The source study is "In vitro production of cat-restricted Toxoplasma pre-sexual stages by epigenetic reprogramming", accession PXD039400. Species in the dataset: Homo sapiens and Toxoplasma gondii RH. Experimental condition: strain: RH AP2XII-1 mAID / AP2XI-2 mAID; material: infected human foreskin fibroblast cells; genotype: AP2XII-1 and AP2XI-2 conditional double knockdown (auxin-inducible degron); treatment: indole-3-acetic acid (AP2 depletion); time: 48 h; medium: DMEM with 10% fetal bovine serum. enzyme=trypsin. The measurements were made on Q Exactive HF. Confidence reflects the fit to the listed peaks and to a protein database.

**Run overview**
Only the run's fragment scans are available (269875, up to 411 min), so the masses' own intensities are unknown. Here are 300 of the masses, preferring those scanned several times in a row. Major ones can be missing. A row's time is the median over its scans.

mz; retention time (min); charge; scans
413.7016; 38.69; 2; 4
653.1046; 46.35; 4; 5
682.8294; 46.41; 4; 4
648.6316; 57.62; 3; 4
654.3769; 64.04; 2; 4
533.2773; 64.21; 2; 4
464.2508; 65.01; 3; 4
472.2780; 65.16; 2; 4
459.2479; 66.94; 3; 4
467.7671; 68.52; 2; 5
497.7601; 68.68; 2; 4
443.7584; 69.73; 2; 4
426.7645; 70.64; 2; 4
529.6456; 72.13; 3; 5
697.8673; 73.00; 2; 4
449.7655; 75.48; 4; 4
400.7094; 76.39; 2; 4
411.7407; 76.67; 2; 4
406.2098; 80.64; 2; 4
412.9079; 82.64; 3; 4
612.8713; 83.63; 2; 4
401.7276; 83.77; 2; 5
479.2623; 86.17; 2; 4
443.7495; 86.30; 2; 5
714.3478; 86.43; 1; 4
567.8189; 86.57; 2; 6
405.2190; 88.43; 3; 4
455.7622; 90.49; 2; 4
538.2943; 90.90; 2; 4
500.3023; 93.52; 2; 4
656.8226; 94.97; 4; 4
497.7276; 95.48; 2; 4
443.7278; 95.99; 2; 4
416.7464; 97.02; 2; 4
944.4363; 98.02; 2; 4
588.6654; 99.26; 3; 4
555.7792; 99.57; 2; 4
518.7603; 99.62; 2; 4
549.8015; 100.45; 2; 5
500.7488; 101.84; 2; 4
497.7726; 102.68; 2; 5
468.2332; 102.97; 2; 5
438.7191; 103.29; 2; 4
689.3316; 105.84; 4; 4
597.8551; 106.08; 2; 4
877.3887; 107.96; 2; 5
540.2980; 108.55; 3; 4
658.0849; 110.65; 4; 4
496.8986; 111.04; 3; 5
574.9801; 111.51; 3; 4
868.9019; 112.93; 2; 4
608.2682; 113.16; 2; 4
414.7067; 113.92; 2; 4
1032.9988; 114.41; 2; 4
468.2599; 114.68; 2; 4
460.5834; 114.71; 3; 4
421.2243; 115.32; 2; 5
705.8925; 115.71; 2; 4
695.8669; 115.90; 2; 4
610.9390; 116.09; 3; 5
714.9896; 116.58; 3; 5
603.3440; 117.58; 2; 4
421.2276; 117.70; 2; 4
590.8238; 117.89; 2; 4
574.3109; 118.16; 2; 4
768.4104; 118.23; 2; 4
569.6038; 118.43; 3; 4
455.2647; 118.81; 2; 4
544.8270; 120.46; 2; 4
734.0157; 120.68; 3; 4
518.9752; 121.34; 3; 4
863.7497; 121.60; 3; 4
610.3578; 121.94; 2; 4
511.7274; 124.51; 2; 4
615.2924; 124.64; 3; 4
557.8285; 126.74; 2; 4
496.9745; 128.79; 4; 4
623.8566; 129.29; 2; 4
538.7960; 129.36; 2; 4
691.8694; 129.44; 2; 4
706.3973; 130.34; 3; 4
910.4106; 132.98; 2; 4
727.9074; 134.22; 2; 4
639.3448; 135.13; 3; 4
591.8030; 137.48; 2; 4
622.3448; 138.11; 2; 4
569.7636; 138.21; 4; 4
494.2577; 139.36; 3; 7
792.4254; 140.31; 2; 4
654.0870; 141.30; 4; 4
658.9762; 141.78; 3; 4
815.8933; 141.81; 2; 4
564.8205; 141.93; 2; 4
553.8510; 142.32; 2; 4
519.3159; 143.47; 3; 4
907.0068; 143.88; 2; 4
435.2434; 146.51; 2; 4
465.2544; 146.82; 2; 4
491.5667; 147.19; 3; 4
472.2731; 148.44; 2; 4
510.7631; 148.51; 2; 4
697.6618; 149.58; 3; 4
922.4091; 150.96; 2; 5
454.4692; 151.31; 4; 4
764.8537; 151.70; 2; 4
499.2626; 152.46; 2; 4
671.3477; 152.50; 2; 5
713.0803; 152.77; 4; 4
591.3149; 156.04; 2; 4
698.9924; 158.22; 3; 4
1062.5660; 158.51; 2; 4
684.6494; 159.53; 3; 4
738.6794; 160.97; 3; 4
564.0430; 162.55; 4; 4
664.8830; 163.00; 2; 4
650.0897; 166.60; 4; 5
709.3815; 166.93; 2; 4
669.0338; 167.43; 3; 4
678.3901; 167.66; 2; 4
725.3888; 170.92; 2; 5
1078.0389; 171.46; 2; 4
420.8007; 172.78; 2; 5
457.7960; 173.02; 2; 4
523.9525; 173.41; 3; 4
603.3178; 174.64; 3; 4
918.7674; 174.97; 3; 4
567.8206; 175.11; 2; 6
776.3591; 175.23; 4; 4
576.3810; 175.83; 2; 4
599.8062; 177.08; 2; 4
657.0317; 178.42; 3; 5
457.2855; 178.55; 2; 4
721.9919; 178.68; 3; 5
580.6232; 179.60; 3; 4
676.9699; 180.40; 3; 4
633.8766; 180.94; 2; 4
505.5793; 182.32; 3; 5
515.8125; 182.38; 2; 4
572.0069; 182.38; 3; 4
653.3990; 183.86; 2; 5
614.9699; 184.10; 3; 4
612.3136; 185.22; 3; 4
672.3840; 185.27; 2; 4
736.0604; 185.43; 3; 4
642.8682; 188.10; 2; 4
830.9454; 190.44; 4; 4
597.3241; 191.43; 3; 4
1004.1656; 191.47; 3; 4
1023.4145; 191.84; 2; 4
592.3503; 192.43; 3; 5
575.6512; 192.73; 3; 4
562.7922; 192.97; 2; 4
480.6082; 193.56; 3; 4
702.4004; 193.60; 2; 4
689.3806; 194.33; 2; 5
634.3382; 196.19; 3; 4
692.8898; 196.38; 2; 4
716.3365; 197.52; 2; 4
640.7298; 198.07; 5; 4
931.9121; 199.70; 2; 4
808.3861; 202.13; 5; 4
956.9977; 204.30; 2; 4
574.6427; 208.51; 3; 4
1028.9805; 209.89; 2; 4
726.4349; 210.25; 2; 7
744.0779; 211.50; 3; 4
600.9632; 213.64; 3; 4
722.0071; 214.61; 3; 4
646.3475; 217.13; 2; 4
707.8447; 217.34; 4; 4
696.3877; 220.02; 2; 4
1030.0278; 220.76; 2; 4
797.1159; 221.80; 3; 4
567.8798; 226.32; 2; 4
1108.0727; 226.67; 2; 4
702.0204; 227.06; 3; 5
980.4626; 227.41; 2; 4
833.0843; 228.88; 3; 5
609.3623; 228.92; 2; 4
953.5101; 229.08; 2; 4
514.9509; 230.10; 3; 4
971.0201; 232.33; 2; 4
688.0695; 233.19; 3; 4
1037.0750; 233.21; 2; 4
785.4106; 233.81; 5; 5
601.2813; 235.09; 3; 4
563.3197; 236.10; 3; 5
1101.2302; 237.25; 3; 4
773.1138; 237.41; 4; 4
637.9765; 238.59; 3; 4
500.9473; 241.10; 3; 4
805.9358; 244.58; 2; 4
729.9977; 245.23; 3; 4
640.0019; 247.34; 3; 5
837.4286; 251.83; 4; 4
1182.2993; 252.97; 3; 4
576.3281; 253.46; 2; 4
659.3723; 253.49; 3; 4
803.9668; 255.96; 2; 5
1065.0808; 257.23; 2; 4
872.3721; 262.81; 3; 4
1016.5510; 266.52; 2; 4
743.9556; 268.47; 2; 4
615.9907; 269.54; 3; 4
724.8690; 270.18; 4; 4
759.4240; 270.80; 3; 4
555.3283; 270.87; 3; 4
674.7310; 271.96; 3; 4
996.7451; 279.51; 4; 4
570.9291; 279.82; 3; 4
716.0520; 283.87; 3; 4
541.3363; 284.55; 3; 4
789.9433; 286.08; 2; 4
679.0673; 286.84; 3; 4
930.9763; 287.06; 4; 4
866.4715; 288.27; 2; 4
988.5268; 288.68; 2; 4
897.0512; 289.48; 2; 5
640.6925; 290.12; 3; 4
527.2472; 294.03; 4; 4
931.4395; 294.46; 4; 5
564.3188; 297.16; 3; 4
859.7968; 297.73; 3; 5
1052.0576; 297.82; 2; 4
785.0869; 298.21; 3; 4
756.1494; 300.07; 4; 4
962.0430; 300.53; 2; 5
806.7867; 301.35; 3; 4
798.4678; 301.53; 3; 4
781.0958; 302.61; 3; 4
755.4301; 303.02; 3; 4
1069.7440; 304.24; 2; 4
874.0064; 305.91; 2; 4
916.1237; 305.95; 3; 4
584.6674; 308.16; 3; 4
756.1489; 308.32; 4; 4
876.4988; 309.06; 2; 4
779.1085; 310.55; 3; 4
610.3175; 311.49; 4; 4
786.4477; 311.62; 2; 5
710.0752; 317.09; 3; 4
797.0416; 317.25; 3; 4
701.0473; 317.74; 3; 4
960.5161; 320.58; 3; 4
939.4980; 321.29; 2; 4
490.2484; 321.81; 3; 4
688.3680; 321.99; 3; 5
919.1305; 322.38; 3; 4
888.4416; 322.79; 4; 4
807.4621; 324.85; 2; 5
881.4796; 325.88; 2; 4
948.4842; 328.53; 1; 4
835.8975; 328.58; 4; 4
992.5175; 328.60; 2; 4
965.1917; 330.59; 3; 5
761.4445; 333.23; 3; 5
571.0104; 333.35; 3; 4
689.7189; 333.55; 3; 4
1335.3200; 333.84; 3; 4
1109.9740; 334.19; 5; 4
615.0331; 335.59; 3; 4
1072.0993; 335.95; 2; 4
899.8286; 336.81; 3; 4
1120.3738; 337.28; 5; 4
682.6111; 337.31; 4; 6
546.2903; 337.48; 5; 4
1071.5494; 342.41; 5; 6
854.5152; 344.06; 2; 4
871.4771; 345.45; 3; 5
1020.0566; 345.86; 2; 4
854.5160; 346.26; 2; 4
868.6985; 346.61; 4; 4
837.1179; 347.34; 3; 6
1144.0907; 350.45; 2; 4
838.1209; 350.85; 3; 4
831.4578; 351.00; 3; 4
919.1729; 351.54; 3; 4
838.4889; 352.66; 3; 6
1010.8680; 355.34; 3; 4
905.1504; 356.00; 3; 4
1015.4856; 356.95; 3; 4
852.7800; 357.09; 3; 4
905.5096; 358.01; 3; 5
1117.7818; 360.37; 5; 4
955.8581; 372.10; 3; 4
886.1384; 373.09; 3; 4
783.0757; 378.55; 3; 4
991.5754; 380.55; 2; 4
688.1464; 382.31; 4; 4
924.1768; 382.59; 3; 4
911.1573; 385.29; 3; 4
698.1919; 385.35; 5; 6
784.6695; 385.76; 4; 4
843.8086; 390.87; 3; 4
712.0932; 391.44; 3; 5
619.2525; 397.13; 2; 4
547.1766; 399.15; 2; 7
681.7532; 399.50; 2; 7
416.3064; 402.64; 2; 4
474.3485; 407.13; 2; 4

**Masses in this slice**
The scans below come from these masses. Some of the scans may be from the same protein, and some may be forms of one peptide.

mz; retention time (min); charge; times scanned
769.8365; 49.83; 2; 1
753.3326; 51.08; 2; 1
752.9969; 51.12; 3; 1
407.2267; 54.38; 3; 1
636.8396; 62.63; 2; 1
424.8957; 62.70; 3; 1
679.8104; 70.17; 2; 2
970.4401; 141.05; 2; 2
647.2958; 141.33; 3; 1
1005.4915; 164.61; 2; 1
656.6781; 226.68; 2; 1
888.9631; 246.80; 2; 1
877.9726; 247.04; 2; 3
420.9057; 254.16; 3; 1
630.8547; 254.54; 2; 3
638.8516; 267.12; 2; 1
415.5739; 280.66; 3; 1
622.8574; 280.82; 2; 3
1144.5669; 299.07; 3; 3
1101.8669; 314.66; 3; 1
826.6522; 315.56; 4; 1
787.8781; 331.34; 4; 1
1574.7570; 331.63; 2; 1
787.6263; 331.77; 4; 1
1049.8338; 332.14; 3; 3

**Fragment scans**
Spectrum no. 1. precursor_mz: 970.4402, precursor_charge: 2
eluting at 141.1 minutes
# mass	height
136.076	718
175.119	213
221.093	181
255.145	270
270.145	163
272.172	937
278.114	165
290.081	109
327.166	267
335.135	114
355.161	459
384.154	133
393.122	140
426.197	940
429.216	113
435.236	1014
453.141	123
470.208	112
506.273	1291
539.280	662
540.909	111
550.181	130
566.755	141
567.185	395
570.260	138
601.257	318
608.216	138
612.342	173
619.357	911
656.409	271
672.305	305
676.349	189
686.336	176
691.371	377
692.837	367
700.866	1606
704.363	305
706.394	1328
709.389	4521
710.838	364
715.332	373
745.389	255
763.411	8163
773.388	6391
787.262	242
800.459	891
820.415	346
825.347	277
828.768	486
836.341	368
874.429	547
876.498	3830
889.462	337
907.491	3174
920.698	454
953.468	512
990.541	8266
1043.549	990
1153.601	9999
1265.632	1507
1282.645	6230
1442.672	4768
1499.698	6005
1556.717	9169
Identified fragments:
175.119,y1 +R
272.172,y2 +P
435.236,y3 +Y
506.273,y4 +A
619.357,y5 +L
706.394,y6 +S
763.411,y7 +G
876.498,y8 +L
990.541,y9 +N
1153.601,y10 +Y
1282.645,y11 +E
1442.672,y12 +C[Carbamidomethyl]
1499.698,y13 +G
1556.717,y14 +G
221.093,b2 +YG
384.154,b3 +Y
255.145,y2-NH3
278.114,YN internal
290.081,C[Carbamidomethyl]E internal
335.135,GYGG internal
567.185,C[Carbamidomethyl]EYN internal
136.076,immonium Y
Shortlist:
1. YGYGGC[Carbamidomethyl]EYNLGSLAYPR [99%]
From: Rhomboid-like protease 4 (ROM4, Q695T8, Toxoplasma gondii)

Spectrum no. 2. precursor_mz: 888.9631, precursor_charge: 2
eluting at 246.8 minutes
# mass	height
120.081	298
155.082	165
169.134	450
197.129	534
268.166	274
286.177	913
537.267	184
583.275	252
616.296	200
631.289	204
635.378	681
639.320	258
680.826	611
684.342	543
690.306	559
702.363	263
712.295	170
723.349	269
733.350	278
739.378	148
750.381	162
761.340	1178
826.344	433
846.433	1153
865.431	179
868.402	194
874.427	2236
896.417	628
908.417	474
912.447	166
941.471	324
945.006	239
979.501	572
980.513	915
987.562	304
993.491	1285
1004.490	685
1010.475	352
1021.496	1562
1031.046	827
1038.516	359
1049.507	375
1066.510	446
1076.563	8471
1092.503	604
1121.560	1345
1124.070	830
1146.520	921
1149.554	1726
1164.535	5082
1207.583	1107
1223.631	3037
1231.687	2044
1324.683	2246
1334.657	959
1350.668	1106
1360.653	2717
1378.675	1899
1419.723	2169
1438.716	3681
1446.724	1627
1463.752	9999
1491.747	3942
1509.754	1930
Identified fragments:
286.177,y3 +PVA
979.501,y10
1076.563,y11 +P
1223.631,y12 +F
1324.683,y13 +T
1438.716,y14 +N
1509.754,y15 +A
155.082,b2 +GP
268.166,b3 +L
1164.535,b12
1378.675,b14 +IT
1491.747,b15 +L
537.267,b6-NH3
684.342,b7-NH3
1146.520,b12-H2O
1360.653,b14-H2O
1350.668,a14
1463.752,a15
169.134,PV-CO internal
197.129,PV internal
120.081,immonium F
Shortlist:
1. GPLANTFPSAADITLPVA, carrying a sodium ion in place of a proton (+21.982 Da) at an undetermined site [90%]
From: 60S ribosomal protein L10, putative (BN1205_082480, B9PTX0, Toxoplasma gondii)

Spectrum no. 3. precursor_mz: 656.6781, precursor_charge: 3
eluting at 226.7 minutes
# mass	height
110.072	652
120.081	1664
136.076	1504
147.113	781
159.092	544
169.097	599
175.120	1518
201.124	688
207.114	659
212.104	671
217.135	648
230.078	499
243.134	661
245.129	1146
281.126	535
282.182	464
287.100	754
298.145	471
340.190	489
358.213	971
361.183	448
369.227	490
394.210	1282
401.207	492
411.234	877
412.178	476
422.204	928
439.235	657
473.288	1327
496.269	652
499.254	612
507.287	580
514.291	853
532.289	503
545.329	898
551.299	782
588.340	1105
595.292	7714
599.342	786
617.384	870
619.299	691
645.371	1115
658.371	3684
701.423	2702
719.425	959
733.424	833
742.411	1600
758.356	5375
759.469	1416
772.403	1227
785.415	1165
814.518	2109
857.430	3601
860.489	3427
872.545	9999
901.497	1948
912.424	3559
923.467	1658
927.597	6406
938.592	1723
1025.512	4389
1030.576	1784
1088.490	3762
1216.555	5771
Identified fragments:
175.120,y1 +R
361.183,y3 +AD
595.292,y5 +PH
298.145,y5(2+)
758.356,y6 +Y
857.430,y7 +V
1088.490,y9 +C[Carbamidomethyl]A
1216.555,y10 +Q
169.097,b2 +AP
282.182,b3 +L
358.213,LPF internal
110.072,immonium H
120.081,immonium F
136.076,immonium Y
Shortlist:
1. APLPFLLQC[Carbamidomethyl]AVYPHADR [99%]
From: SAC3/GANP/THP3 conserved domain-containing protein (TGVEG_320610, B9QIG4, Toxoplasma gondii)
Another precursor seems to contribute: NDGVLLLQALTR [z=2] - b2 230.078, b3 287.100, b5 499.254, y7 814.518, y8 927.597

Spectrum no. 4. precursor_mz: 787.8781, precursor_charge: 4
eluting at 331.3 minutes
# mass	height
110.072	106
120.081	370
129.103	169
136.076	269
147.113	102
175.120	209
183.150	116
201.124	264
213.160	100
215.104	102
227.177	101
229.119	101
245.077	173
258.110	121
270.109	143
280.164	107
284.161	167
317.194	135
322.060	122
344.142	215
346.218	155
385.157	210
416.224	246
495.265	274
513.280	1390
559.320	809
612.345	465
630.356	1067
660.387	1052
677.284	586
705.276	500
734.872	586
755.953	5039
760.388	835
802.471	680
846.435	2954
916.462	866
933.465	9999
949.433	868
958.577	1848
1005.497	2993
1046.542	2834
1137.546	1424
Identified fragments:
175.120,y1 +R
317.194,y3 +AA
559.320,y5 +LE
280.164,y5(2+)
630.356,y6 +A
846.435,y8 +SE
933.465,y9 +S
1046.542,y10 +I
1005.497,y18(2+)
677.284,b6
612.345,y6-H2O
201.124,IS internal
213.160,LV internal
215.104,DV internal
245.077,DE internal
258.110,EQ internal
110.072,immonium H
120.081,immonium F
136.076,immonium Y
Shortlist:
1. ADVDEFPGVAHLVSDEYEQISSEALEAAR via the M+1 peak [90%]
From: 60S ribosomal protein L10, putative (BN1205_082480, B9PTX0, Toxoplasma gondii)

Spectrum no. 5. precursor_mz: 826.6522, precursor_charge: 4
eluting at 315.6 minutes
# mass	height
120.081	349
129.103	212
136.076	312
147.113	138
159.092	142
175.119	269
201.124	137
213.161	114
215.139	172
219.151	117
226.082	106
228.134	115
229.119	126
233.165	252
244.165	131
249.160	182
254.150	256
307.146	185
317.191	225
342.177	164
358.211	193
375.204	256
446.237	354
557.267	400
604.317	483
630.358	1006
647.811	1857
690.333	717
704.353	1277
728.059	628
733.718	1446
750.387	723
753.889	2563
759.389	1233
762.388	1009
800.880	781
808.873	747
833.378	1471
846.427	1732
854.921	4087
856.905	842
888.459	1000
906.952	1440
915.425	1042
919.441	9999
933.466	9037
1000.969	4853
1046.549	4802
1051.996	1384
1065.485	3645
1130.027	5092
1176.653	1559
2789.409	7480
Identified fragments:
175.119,y1 +R
317.191,y3 +AA
446.237,y4 +E
630.358,y6 +AL
759.389,y7 +E
846.427,y8 +S
933.466,y9 +S
1046.549,y10 +I
557.267,b5
833.378,b7 +EF
647.811,b12(2+)
704.353,b13(2+) +L
753.889,b14(2+) +V
854.921,b16(2+) +SD
919.441,b17(2+) +E
1000.969,b18(2+) +Y
1065.485,b19(2+) +E
201.124,IS internal
213.161,LV internal
228.134,GVA internal
254.150,PGV internal
120.081,immonium F
136.076,immonium Y
Shortlist:
1. RADVDEFPGVAHLVSDEYEQISSEALEAAR [99%]
From: 60S ribosomal protein L10, putative (BN1205_082480, B9PTX0, Toxoplasma gondii)

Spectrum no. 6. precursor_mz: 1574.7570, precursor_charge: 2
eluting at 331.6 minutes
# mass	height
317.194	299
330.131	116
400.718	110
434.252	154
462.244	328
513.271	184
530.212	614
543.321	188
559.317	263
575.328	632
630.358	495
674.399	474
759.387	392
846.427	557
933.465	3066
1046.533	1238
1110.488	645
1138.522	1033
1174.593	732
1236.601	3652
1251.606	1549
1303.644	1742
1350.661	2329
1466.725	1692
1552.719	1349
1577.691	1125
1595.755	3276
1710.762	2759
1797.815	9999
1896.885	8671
Identified fragments:
317.194,y3 +AAR
559.317,y5 +LE
630.358,y6 +A
759.387,y7 +E
846.427,y8 +S
933.465,y9 +S
1046.533,y10 +I
1174.593,y11 +Q
1303.644,y12 +E
1466.725,y13 +Y
1595.755,y14 +E
1710.762,y15 +D
1797.815,y16 +S
1896.885,y17 +V
530.212,b5
1138.522,b11
1251.606,b12 +L
1350.661,b13 +V
1552.719,b15 +SD
330.131,DVD internal
462.244,PGVAH internal
575.328,PGVAHL internal
Shortlist:
1. ADVDEFPGVAHLVSDEYEQISSEALEAAR via the M+1 peak [99%]
From: 60S ribosomal protein L10, putative (BN1205_082480, B9PTX0, Toxoplasma gondii)

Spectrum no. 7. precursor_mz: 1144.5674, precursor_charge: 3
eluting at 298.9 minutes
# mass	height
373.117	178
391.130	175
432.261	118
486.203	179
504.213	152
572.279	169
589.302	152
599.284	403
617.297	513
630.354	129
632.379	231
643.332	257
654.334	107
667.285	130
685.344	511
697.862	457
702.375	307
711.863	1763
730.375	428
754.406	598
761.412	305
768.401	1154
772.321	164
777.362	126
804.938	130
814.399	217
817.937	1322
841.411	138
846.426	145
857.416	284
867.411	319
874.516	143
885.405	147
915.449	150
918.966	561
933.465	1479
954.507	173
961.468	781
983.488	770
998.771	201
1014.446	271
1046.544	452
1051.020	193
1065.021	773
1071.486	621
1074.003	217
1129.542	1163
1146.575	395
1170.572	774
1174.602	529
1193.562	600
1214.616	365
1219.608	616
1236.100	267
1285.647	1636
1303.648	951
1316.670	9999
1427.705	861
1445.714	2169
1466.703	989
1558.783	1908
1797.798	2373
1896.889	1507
Compared with scan 5, the neutral mass is about 128.10 Da heavier. Recurring here: that scan's y6, y8, y9 and y10. Moved by the same mass, divided by the ion's charge: that scan's b7 to 961.468 (b8 here), b12(2+) to 711.863 (b13(2+) here), b13(2+) to 768.401 (b14(2+) here), b14(2+) to 817.937 (b15(2+) here), b16(2+) to 918.966 (b17(2+) here).
Identified fragments:
630.354,y6
846.426,y8 +SE
933.465,y9 +S
1046.544,y10 +I
1174.602,y11 +Q
1303.648,y12 +E
1466.703,y13 +Y
1797.798,y16 +SDE
1896.889,y17 +V
1074.003,y19(2+) +HL
1236.100,y23(2+)
814.399,b7
961.468,b8 +F
1214.616,b11 +PGV
1285.647,b12 +A
643.332,b12(2+)
711.863,b13(2+) +H
768.401,b14(2+) +L
817.937,b15(2+) +V
918.966,b17(2+) +SD
983.488,b18(2+) +E
1065.021,b19(2+) +Y
1129.542,b20(2+) +E
1193.562,b21(2+) +Q
915.449,y9-H2O
Shortlist:
1. KRADVDEFPGVAHLVSDEYEQISSEALEAAR [99%]
From: 60S ribosomal protein L10, putative (BN1205_082480, B9PTX0, Toxoplasma gondii)
Another precursor seems to contribute: LLC[Carbamidomethyl]ETLLEPGC[Carbamidomethyl]QLESLWVK [z=2] - y3 432.261, b5 617.297, y5 632.379, b6 730.375, y6 761.412, y10 1219.608, y11 1316.670, y12 1445.714, y13 1558.783

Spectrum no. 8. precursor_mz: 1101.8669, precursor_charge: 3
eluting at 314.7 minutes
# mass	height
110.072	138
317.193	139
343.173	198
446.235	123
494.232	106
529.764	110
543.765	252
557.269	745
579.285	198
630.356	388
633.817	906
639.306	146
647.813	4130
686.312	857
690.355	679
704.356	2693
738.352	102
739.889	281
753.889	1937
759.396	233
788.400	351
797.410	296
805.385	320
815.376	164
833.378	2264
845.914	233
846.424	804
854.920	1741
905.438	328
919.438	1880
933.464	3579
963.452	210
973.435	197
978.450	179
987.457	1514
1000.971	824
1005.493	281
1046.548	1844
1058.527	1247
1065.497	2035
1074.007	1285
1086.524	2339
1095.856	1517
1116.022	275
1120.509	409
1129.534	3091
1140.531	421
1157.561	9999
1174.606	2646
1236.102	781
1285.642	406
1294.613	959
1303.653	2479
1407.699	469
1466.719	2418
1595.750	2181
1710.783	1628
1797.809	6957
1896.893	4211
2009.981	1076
Same neutral mass as scan 5, at another charge. Recurring here: scan 5's b19(2+), y3, y4, y6, y7, y8, y9 and y10.
Identified fragments:
317.193,y3 +AAR
446.235,y4 +E
630.356,y6 +AL
759.396,y7 +E
846.424,y8 +S
933.464,y9 +S
1046.548,y10 +I
1174.606,y11 +Q
1303.653,y12 +E
1466.719,y13 +Y
1595.750,y14 +E
1710.783,y15 +D
1797.809,y16 +S
1896.893,y17 +V
2009.981,y18 +L
1005.493,y18(2+)
1074.007,y19(2+) +H
1236.102,y23(2+)
343.173,b3 +RAD
557.269,b5 +VD
686.312,b6 +E
833.378,b7 +F
987.457,b9 +PG
494.232,b9(2+)
1086.524,b10 +V
543.765,b10(2+)
1157.561,b11 +A
579.285,b11(2+)
1294.613,b12 +H
647.813,b12(2+)
1407.699,b13 +L
704.356,b13(2+)
753.889,b14(2+) +V
797.410,b15(2+) +S
854.920,b16(2+) +D
919.438,b17(2+) +E
1000.971,b18(2+) +Y
1065.497,b19(2+) +E
1129.534,b20(2+) +Q
1285.642,y12-H2O
815.376,b7-H2O
1140.531,b11-NH3
639.306,b12-NH3(2+)
788.400,b15-H2O(2+)
845.914,b16-H2O(2+)
1120.509,b20-H2O(2+)
805.385,a7
1058.527,a10
1095.856,parent-H2O(3+)
110.072,immonium H
Shortlist:
1. RADVDEFPGVAHLVSDEYEQISSEALEAAR [99%]
From: 60S ribosomal protein L10, putative (BN1205_082480, B9PTX0, Toxoplasma gondii)

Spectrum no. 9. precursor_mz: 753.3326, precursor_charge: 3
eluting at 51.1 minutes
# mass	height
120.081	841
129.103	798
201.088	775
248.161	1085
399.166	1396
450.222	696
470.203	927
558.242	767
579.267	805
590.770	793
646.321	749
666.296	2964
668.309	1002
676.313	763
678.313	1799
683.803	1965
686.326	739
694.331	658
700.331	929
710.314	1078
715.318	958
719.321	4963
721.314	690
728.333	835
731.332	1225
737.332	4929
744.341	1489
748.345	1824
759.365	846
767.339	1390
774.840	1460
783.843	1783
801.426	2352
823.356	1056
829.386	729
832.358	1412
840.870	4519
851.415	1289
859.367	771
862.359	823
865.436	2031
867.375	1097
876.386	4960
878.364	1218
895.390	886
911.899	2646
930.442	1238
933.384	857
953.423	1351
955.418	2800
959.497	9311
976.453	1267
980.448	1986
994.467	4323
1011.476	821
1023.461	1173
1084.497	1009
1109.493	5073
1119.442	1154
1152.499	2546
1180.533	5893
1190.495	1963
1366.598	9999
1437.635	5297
Identified fragments:
248.161,y2 +TK
450.222,y4 +SD
579.267,y5 +E
666.296,y6 +S
737.332,y7 +A
865.436,y8 +K
994.467,y9 +E
1109.493,y10 +D
1180.533,y11 +A
590.770,y11(2+)
1366.598,y13 +GE
683.803,y13(2+)
1437.635,y14 +A
719.321,y14(2+)
783.843,y15(2+) +E
840.870,y16(2+) +N
876.386,y17(2+) +A
911.899,y18(2+) +A
955.418,y19(2+) +S
201.088,b2 +EA
129.103,y1-H2O
976.453,y9-H2O
710.314,y14-H2O(2+)
774.840,y15-H2O(2+)
832.358,y16-NH3(2+)
867.375,y17-H2O(2+)
895.390,b18-H2O(2+)
120.081,immonium F
Shortlist:
1. EAFSAANEAGEADEKASESDTK via the M+1 peak [99%]
From: Tubulin-specific chaperone A (BN1205_050570, A0A0F7UU83, Toxoplasma gondii)

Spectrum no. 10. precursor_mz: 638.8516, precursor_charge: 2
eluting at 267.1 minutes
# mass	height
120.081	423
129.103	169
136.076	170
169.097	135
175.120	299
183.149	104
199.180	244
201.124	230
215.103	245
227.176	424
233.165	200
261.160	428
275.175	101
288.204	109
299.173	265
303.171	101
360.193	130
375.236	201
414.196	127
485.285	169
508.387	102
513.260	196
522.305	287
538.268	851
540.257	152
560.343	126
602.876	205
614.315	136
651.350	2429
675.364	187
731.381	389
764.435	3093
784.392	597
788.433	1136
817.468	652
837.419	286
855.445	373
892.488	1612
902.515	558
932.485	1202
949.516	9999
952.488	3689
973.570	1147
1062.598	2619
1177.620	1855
Identified fragments:
175.120,y1 +R
288.204,y2 +I
375.236,y3 +S
538.268,y4 +M[Dioxidation]
651.350,y5 +L
764.435,y6 +I
892.488,y7 +Q
949.516,y8 +G
1062.598,y9 +I
1177.620,y10 +D
215.103,b2 +VD
932.485,y8-NH3
199.180,IL-CO internal
201.124,SI internal
227.176,IL internal
299.173,IGQ internal
414.196,DIGQ internal
Shortlist:
1. VDIGQILM[Dioxidation]SIR [90%]
From: 60S ribosomal protein L10, putative (BN1205_082480, B9PTX0, Toxoplasma gondii)

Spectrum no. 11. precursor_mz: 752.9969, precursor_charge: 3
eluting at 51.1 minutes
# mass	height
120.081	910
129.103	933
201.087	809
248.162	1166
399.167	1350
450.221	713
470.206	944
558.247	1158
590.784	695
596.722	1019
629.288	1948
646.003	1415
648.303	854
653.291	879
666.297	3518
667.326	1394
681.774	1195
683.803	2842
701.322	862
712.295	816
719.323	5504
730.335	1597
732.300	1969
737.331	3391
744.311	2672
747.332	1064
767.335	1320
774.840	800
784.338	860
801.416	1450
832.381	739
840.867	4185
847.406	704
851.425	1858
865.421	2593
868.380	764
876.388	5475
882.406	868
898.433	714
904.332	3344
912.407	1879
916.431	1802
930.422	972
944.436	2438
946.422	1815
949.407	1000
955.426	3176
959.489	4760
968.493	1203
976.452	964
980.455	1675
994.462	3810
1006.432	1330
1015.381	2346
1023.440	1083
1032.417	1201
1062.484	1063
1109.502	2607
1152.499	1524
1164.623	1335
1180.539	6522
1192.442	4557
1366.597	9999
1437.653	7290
Identified fragments:
248.162,y2 +TK
450.221,y4 +SD
666.297,y6 +SE
737.331,y7 +A
865.421,y8 +K
994.462,y9 +E
1109.502,y10 +D
1180.539,y11 +A
1366.597,y13 +GE
683.803,y13(2+)
1437.653,y14 +A
719.323,y14(2+)
840.867,y16(2+) +NE
876.388,y17(2+) +A
955.426,y19(2+) +SA
201.087,b2 +EA
129.103,y1-H2O
847.406,y8-H2O
976.452,y9-H2O
774.840,y15-H2O(2+)
946.422,y19-H2O(2+)
747.332,parent-NH3(3+)
120.081,immonium F
Shortlist:
1. EAFSAANEAGEADEKASESDTK [99%]
From: Tubulin-specific chaperone A (BN1205_050570, A0A0F7UU83, Toxoplasma gondii)

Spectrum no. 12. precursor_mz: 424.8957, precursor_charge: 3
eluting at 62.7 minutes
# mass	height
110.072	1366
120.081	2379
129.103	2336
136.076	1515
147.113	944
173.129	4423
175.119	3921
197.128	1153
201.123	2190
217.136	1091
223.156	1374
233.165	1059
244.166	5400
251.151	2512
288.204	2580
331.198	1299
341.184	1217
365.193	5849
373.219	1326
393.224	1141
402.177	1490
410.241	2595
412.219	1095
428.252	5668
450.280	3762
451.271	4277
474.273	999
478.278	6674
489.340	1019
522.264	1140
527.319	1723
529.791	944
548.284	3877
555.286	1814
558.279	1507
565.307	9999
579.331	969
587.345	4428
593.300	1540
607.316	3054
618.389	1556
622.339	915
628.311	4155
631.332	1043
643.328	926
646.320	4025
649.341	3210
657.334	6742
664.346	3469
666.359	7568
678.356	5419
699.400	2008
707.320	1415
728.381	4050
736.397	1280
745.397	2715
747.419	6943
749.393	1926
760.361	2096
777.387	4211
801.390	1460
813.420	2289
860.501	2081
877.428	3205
Identified fragments:
175.119,y1 +R
288.204,y2 +I
451.271,y3 +Y
565.307,y4 +N
666.359,y5 +T
251.151,b2 +HL
365.193,b4 +GG
478.278,b5 +L
607.316,b6 +E
548.284,y4-NH3
777.387,y6-H2O
223.156,a2
450.280,a5
579.331,a6
110.072,immonium H
136.076,immonium Y
Shortlist:
1. HLGGLETNYIR [99%]
From: Rhomboid-like protease 4 (ROM4, Q695T8, Toxoplasma gondii)

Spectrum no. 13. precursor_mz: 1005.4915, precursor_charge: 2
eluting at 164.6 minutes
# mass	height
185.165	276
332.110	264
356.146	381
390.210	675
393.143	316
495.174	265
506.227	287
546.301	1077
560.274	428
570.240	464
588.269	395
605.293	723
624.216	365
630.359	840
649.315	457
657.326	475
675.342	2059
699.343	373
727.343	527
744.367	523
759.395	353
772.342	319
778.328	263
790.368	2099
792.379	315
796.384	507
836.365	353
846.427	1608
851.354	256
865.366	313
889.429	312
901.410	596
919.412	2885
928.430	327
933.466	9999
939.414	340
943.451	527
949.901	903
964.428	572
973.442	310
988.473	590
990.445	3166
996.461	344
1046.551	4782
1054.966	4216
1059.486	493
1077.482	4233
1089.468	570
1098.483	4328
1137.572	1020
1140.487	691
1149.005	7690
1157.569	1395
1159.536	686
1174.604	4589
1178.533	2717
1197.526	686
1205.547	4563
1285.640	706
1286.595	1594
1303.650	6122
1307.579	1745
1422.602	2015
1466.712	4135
Compared with scan 8, the neutral mass is about 1293.61 Da lighter. The peaks in common include scan 8's y6, y7, y8, y9, y10, y11, y12 and y13.
Identified fragments:
630.359,y6
759.395,y7 +E
846.427,y8 +S
933.466,y9 +S
1046.551,y10 +I
1174.604,y11 +Q
1303.650,y12 +E
1466.712,y13 +Y
836.365,b7
964.428,b8 +Q
1157.569,y11-NH3
1285.640,y12-H2O
1059.486,b9-H2O
185.165,a2
332.110,SDE internal
495.174,SDEY internal
Shortlist:
1. LVSDEYEQISSEALEAAR [90%]
From: 60S ribosomal protein L10, putative (BN1205_082480, B9PTX0, Toxoplasma gondii)

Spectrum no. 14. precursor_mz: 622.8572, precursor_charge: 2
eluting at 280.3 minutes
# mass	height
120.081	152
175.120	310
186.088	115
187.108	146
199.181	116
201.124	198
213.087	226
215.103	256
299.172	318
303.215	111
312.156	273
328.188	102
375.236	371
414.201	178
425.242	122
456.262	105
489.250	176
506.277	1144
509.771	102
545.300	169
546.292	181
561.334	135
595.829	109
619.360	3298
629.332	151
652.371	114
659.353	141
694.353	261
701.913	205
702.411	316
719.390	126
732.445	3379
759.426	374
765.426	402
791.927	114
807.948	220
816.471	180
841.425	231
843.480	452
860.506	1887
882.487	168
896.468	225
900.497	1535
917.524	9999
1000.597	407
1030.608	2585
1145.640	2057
Compared with scan 10, this peptide measures about 31.99 Da lighter. Recurring here: that scan's b2, y1 and y3. Moved by the same mass: scan 10's y4 to 506.277, y5 to 619.360, y6 to 732.445, y7 to 860.506, y8 to 917.524.
Identified fragments:
175.120,y1 +R
375.236,y3 +SI
506.277,y4 +M
619.360,y5 +L
732.445,y6 +I
860.506,y7 +Q
917.524,y8 +G
1030.608,y9 +I
1145.640,y10 +D
215.103,b2 +VD
328.188,b3 +I
489.250,y4-NH3
843.480,y7-NH3
900.497,y8-NH3
187.108,a2
186.088,GQ internal
201.124,SI internal
299.172,IGQ internal
414.201,DIGQ internal
Shortlist:
1. VDIGQILMSIR [99%]
From: 60S ribosomal protein L10, putative (BN1205_082480, B9PTX0, Toxoplasma gondii)

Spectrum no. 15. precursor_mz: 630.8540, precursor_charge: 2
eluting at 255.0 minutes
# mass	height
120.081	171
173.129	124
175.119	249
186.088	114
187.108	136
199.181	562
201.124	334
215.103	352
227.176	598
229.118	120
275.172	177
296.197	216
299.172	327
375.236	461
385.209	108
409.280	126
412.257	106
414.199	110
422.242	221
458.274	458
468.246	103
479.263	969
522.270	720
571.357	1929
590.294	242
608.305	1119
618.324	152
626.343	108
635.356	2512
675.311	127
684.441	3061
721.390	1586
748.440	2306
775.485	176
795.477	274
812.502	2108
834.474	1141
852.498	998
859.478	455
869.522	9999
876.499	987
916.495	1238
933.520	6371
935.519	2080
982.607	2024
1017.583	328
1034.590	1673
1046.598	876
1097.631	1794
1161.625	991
Compared with scan 14, the neutral mass is about 15.99 Da heavier. The peaks in common include that scan's b2, y1 and y3. Moved by the same mass: scan 14's y4 to 522.270, y5 to 635.356, y6 to 748.440, y7 to 876.499, y8 to 933.520.
Identified fragments:
175.119,y1 +R
375.236,y3 +SI
522.270,y4 +M[Oxidation]
635.356,y5 +L
748.440,y6 +I
876.499,y7 +Q
933.520,y8 +G
1046.598,y9 +I
1161.625,y10 +D
215.103,b2 +VD
385.209,b4 +IG
458.274,y4-CH4SO
571.357,y5-CH4SO
618.324,y5-NH3
684.441,y6-CH4SO
812.502,y7-CH4SO
859.478,y7-NH3
869.522,y8-CH4SO
916.495,y8-NH3
982.607,y9-CH4SO
1097.631,y10-CH4SO
187.108,a2
299.172,IGQ internal
412.257,IGQI internal
414.199,DIGQ internal
Shortlist:
1. VDIGQILM[Oxidation]SIR [99%]
From: 60S ribosomal protein L10, putative (BN1205_082480, B9PTX0, Toxoplasma gondii)

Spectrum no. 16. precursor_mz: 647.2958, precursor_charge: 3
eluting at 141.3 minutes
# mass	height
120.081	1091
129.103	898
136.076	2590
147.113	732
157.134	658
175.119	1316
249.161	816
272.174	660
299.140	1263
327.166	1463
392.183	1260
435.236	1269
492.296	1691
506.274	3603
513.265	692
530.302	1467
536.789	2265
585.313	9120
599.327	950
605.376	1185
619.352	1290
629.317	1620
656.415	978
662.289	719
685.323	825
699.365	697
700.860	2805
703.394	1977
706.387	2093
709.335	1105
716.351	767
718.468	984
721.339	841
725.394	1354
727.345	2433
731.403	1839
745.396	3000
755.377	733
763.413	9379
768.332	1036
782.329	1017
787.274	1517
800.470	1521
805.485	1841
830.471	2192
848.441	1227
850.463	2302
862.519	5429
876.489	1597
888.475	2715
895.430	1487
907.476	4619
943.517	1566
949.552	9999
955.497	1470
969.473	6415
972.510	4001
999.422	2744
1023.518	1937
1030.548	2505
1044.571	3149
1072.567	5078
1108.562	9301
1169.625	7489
Same neutral mass as scan 1, at another charge and at about the same time. The peaks in common include scan 1's y1, y2, y3, y4, y5, y6, y7 and y8.
Identified fragments:
175.119,y1 +R
272.174,y2 +P
435.236,y3 +Y
506.274,y4 +A
619.352,y5 +L
706.387,y6 +S
763.413,y7 +G
876.489,y8 +L
787.274,b7
745.396,y7-H2O
136.076,immonium Y
Shortlist:
1. YGYGGC[Carbamidomethyl]EYNLGSLAYPR [99%]
From: Rhomboid-like protease 4 (ROM4, Q695T8, Toxoplasma gondii)
Another precursor seems to contribute: AISNGFMNLAVR [z=2] - y6 703.394, b7 721.339, y7 850.463, y10 1108.562

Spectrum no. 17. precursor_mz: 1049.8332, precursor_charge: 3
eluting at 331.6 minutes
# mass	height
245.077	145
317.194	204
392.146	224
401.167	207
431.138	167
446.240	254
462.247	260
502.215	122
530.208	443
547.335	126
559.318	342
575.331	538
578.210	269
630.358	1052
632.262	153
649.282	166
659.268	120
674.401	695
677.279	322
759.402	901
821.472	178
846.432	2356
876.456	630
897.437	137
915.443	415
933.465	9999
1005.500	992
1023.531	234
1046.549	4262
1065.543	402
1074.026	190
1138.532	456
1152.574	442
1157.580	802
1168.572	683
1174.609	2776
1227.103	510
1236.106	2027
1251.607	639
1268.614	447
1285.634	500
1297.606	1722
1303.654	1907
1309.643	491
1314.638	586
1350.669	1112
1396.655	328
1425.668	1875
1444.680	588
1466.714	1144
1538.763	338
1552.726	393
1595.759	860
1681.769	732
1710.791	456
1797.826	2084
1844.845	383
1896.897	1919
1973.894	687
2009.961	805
Against scan 8, this peptide measures about 156.10 Da lighter. The peaks in common include that scan's y14, y15, y16, y17, y18, y18(2+), y19(2+) and y23(2+). Moved by the same mass: scan 8's b5 to 401.167 (b4 here), b6 to 530.208 (b5 here), b7 to 677.279 (b6 here), b12 to 1138.532 (b11 here), b13 to 1251.607 (b12 here).
Identified fragments:
317.194,y3 +AAR
446.240,y4 +E
559.318,y5 +L
630.358,y6 +A
759.402,y7 +E
846.432,y8 +S
933.465,y9 +S
1046.549,y10 +I
1174.609,y11 +Q
1303.654,y12 +E
1466.714,y13 +Y
1595.759,y14 +E
1710.791,y15 +D
1797.826,y16 +S
1896.897,y17 +V
2009.961,y18 +L
1005.500,y18(2+)
1074.026,y19(2+) +H
1236.106,y23(2+)
1309.643,y24(2+) +F
401.167,b4
530.208,b5 +E
677.279,b6 +F
1138.532,b11
1251.607,b12 +L
1350.669,b13 +V
1552.726,b15 +SD
1681.769,b16 +E
1844.845,b17 +Y
1973.894,b18 +E
915.443,y9-H2O
1157.580,y11-NH3
1285.634,y12-H2O
1227.103,y23-H2O(2+)
659.268,b6-H2O
502.215,a5
649.282,a6
245.077,DE internal
392.146,DEF internal
462.247,PGVAH internal
575.331,PGVAHL internal
Shortlist:
1. ADVDEFPGVAHLVSDEYEQISSEALEAAR [99%]
From: 60S ribosomal protein L10, putative (BN1205_082480, B9PTX0, Toxoplasma gondii)

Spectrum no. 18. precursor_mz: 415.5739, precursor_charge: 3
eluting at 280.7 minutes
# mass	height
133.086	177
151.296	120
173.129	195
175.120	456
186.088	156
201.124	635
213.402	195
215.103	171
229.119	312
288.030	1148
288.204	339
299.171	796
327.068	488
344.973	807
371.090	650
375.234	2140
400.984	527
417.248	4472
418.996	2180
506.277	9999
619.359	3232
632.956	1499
Same neutral mass as scan 14, at another charge and at about the same time. Shared peaks include that scan's b2, y1, y3, y4 and y5.
Identified fragments:
175.120,y1 +R
288.204,y2 +I
375.234,y3 +S
506.277,y4 +M
619.359,y5 +L
215.103,b2 +VD
173.129,SI-CO internal
186.088,GQ internal
201.124,SI internal
229.119,DI internal
299.171,IGQ internal
Shortlist:
1. VDIGQILMSIR [99%]
From: 60S ribosomal protein L10, putative (BN1205_082480, B9PTX0, Toxoplasma gondii)

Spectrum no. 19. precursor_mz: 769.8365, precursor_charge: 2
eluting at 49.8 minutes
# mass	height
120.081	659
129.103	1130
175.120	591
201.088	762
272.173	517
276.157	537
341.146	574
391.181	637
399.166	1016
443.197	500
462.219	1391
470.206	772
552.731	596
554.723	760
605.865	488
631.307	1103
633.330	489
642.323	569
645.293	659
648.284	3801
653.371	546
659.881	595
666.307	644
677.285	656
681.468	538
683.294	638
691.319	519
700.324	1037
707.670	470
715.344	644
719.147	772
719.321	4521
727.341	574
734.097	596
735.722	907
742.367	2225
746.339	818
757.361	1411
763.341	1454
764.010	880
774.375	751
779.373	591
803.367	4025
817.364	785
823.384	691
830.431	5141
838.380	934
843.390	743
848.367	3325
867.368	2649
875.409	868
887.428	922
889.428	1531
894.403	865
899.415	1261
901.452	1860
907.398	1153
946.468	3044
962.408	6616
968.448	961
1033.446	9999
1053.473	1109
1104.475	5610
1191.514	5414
Compared with scan 11, this peptide measures about 718.31 Da lighter. The peaks in common include scan 11's b2. Shifted by that mass: that scan's y9 to 276.157 (y2 here), y10 to 391.181 (y3 here), y11 to 462.219 (y4 here), y13 to 648.284 (y6 here).
Identified fragments:
276.157,y2 +EK
391.181,y3 +D
462.219,y4 +A
648.284,y6 +GE
719.321,y7 +A
848.367,y8 +E
962.408,y9 +N
1033.446,y10 +A
1104.475,y11 +A
1191.514,y12 +S
201.088,b2 +EA
129.103,y1-H2O
120.081,immonium F
Shortlist:
1. EAFSAANEAGEADEK [99%]
From: Tubulin-specific chaperone A (BN1205_050570, A0A0F7UU83, Toxoplasma gondii)

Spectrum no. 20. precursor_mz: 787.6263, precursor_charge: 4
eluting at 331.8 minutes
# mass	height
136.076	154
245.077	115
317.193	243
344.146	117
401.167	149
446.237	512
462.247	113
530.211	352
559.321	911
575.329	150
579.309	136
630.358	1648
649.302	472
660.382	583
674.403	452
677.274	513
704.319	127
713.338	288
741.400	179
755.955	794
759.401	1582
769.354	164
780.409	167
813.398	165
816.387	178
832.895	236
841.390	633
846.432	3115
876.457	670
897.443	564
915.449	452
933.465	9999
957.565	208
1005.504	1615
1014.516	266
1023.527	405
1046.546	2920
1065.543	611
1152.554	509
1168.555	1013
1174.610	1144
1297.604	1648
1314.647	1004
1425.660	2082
Same neutral mass as scan 17, at another charge and at about the same time. The peaks in common include scan 17's y4, y5, y6, y7, y8, y9, y10 and y11.
Identified fragments:
317.193,y3 +AAR
446.237,y4 +E
559.321,y5 +L
630.358,y6 +A
759.401,y7 +E
846.432,y8 +S
933.465,y9 +S
1046.546,y10 +I
1174.610,y11 +Q
401.167,b4
530.211,b5 +E
677.274,b6 +F
841.390,b16(2+)
915.449,y9-H2O
245.077,DE internal
344.146,VDE internal
462.247,PGVAH internal
575.329,PGVAHL internal
136.076,immonium Y
Shortlist:
1. ADVDEFPGVAHLVSDEYEQISSEALEAAR [99%]
From: 60S ribosomal protein L10, putative (BN1205_082480, B9PTX0, Toxoplasma gondii)

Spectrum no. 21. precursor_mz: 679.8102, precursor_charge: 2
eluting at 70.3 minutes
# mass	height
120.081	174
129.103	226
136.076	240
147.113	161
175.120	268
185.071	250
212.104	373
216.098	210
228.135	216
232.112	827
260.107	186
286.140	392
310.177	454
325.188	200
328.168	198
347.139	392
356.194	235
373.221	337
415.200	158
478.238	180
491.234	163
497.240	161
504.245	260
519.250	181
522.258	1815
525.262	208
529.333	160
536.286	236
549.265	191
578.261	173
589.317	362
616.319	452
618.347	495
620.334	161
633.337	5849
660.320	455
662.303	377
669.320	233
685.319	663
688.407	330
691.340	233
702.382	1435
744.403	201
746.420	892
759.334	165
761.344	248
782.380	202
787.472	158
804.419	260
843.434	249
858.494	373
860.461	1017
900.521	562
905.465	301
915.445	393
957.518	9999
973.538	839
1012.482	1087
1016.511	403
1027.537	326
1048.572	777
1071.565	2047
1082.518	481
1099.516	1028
Identified fragments:
147.113,y1 +K
310.177,y2 +Y
522.258,y4 +PD
685.319,y5 +Y
1012.482,y8 +PVM
1099.516,y9 +S
260.107,b2 +C[Carbamidomethyl]V
347.139,b3 +S
129.103,y1-H2O
504.245,y4-H2O
232.112,a2
136.076,immonium Y
Shortlist:
1. C[Carbamidomethyl]VSPVMYPDYK [99%]
From: Rhomboid-like protease 4 (ROM4, Q695T8, Toxoplasma gondii)

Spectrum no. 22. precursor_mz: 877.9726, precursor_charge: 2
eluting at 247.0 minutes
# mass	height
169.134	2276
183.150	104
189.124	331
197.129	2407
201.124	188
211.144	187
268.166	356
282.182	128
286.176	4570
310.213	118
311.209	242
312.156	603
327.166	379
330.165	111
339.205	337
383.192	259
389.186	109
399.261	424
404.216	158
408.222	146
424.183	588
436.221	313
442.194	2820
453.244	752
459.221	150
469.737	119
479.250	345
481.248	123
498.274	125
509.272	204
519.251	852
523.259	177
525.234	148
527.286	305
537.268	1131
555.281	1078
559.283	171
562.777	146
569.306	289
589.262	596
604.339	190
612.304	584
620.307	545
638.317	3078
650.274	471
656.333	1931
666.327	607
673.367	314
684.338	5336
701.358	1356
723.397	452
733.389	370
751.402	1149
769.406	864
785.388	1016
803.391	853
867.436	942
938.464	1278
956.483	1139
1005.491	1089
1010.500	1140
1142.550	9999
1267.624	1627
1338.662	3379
Relative to scan 2, the neutral mass is about 21.98 Da lighter. Shared peaks include that scan's b3 and y3. Moved by the same mass: scan 2's b12 to 1142.550.
Identified fragments:
189.124,y2 +VA
286.176,y3 +P
399.261,y4 +L
268.166,b3 +GPL
339.205,b4 +A
453.244,b5 +N
701.358,b7 +TF
956.483,b10 +PSA
1142.550,b12 +AD
436.221,b5-NH3
537.268,b6-NH3
684.338,b7-NH3
867.436,b9-H2O
1010.500,b11-NH3
1338.662,b14-H2O
311.209,a4
673.367,a7
169.134,PV-CO internal
183.150,PL-CO internal
197.129,PV internal
211.144,PL internal
282.182,PLA internal
310.213,LPV internal
312.156,DIT-H2O internal
327.166,PSAA internal
330.165,DIT internal
442.194,PSAAD internal
555.281,PSAADI internal
Shortlist:
1. GPLANTFPSAADITLPVA [99%]
From: 60S ribosomal protein L10, putative (BN1205_082480, B9PTX0, Toxoplasma gondii)

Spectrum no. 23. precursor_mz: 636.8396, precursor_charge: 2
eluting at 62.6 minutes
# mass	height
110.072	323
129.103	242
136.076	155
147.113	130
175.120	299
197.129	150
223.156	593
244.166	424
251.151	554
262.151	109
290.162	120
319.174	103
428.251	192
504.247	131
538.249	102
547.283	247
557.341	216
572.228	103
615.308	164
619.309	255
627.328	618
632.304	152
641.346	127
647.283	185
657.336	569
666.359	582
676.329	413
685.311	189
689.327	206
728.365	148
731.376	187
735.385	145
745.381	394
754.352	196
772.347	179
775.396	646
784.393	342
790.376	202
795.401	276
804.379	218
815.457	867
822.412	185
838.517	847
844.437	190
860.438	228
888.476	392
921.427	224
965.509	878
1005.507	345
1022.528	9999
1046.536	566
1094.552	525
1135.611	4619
The same neutral mass as scan 12, in a different charge state and at about the same time. Recurring here: that scan's b2, y1 and y5.
Identified fragments:
175.120,y1 +R
666.359,y5
795.401,y6 +E
965.509,y8 +GL
1022.528,y9 +G
1135.611,y10 +L
251.151,b2 +HL
822.412,b8
1005.507,y9-NH3
290.162,b3-H2O
223.156,a2
110.072,immonium H
136.076,immonium Y
Shortlist:
1. HLGGLETNYIR [99%]
From: Rhomboid-like protease 4 (ROM4, Q695T8, Toxoplasma gondii)
Another precursor seems to contribute: QPGTLVEIDSGR [z=2] - y3 319.174, y5 547.283, y6 676.329, y7 775.396, y8 888.476

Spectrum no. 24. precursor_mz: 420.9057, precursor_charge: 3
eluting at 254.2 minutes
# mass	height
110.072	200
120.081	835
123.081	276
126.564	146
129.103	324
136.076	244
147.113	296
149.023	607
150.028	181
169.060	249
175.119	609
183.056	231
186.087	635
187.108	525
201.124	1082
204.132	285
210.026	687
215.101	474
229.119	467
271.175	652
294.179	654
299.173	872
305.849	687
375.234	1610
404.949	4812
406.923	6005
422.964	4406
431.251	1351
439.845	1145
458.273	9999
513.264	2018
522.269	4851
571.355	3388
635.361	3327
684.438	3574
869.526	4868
The same neutral mass as scan 15, in a different charge state. Shared peaks include that scan's b2, y1, y3 and y4.
Identified fragments:
175.119,y1 +R
375.234,y3 +SI
522.269,y4 +M[Oxidation]
215.101,b2 +VD
513.264,b5 +IGQ
271.175,y2-NH3
458.273,y4-CH4SO
571.355,y5-CH4SO
684.438,y6-CH4SO
187.108,a2
299.173,IGQ internal
Shortlist:
1. VDIGQILM[Oxidation]SIR [99%]
From: 60S ribosomal protein L10, putative (BN1205_082480, B9PTX0, Toxoplasma gondii)

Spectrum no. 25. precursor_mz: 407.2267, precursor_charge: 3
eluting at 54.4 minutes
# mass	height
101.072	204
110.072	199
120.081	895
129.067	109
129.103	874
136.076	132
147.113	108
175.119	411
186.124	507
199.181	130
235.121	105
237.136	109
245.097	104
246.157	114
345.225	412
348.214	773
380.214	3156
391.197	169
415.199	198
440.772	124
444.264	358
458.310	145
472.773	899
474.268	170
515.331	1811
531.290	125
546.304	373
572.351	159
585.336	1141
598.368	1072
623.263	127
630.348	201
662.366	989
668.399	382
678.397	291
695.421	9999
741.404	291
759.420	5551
Identified fragments:
175.119,y1 +R
246.157,y2 +A
345.225,y3 +V
458.310,y4 +L
515.331,y5 +G
662.366,y6 +M[Oxidation]
759.420,y7 +P
380.214,y7(2+)
444.264,y8(2+) +K
472.773,y9(2+) +G
546.304,y10(2+) +F
129.067,b2 +GA
598.368,y6-CH4SO
695.421,y7-CH4SO
348.214,y7-CH4SO(2+)
440.772,y9-CH4SO(2+)
101.072,a2
186.124,GK internal
245.097,PM[Oxidation] internal
415.199,PM[Oxidation]GL internal
120.081,immonium F
Shortlist:
1. GAFGKPM[Oxidation]GLVAR [99%]
From: 60S ribosomal protein L10, putative (BN1205_082480, B9PTX0, Toxoplasma gondii)

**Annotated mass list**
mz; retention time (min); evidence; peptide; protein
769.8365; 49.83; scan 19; EAFSAANEAGEADEK; Tubulin-specific chaperone A (A0A0F7UU83)
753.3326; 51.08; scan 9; EAFSAANEAGEADEKASESDTK via the M+1 peak; Tubulin-specific chaperone A (A0A0F7UU83)
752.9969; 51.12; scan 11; EAFSAANEAGEADEKASESDTK; Tubulin-specific chaperone A (A0A0F7UU83)
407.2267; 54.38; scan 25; GAFGKPM[Oxidation]GLVAR; 60S ribosomal protein L10, putative (B9PTX0)
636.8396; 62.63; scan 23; HLGGLETNYIR; ROM4
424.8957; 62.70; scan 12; HLGGLETNYIR; ROM4
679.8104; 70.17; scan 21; C[Carbamidomethyl]VSPVMYPDYK; ROM4
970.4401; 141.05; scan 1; YGYGGC[Carbamidomethyl]EYNLGSLAYPR; ROM4
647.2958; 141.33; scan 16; YGYGGC[Carbamidomethyl]EYNLGSLAYPR; ROM4
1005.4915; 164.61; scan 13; LVSDEYEQISSEALEAAR; 60S ribosomal protein L10, putative (B9PTX0)
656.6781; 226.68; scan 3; APLPFLLQC[Carbamidomethyl]AVYPHADR; SAC3/GANP/THP3 conserved domain-containing protein (B9QIG4)
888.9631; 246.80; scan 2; GPLANTFPSAADITLPVA + a sodium ion in place of a proton (+21.982 Da) (site open); 60S ribosomal protein L10, putative (B9PTX0)
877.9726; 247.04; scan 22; GPLANTFPSAADITLPVA; 60S ribosomal protein L10, putative (B9PTX0)
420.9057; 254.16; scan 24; VDIGQILM[Oxidation]SIR; 60S ribosomal protein L10, putative (B9PTX0)
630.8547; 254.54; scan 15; VDIGQILM[Oxidation]SIR; 60S ribosomal protein L10, putative (B9PTX0)
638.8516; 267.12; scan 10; VDIGQILM[Dioxidation]SIR; 60S ribosomal protein L10, putative (B9PTX0)
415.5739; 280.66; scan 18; VDIGQILMSIR; 60S ribosomal protein L10, putative (B9PTX0)
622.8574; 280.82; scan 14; VDIGQILMSIR; 60S ribosomal protein L10, putative (B9PTX0)
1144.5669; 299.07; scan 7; KRADVDEFPGVAHLVSDEYEQISSEALEAAR; 60S ribosomal protein L10, putative (B9PTX0)
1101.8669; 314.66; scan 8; RADVDEFPGVAHLVSDEYEQISSEALEAAR; 60S ribosomal protein L10, putative (B9PTX0)
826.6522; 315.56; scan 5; RADVDEFPGVAHLVSDEYEQISSEALEAAR; 60S ribosomal protein L10, putative (B9PTX0)
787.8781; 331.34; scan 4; ADVDEFPGVAHLVSDEYEQISSEALEAAR via the M+1 peak; 60S ribosomal protein L10, putative (B9PTX0)
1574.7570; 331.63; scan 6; ADVDEFPGVAHLVSDEYEQISSEALEAAR via the M+1 peak; 60S ribosomal protein L10, putative (B9PTX0)
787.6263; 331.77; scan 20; ADVDEFPGVAHLVSDEYEQISSEALEAAR; 60S ribosomal protein L10, putative (B9PTX0)
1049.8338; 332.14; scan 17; ADVDEFPGVAHLVSDEYEQISSEALEAAR; 60S ribosomal protein L10, putative (B9PTX0)

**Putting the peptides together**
- Scans 1, 12, 16, 21 and 23: 3 peptides of Rhomboid-like protease 4 (ROM4, Q695T8, Toxoplasma gondii). These scans cover residues 248-258, 272-288 and 327-337 of its 641 residues.
- Scans 2, 4, 5, 6, 7, 8, 10, 13, 14, 15, 17, 18, 20, 22, 24 and 25: 7 peptides of 60S ribosomal protein L10, putative (BN1205_082480, B9PTX0, Toxoplasma gondii). These scans cover residues 39-69, 117-139 and 204-221 of its 221 residues.
- Scans 9, 11 and 19: 2 peptides of Tubulin-specific chaperone A (BN1205_050570, A0A0F7UU83, Toxoplasma gondii). These scans cover residues 105-126 of its 189 residues.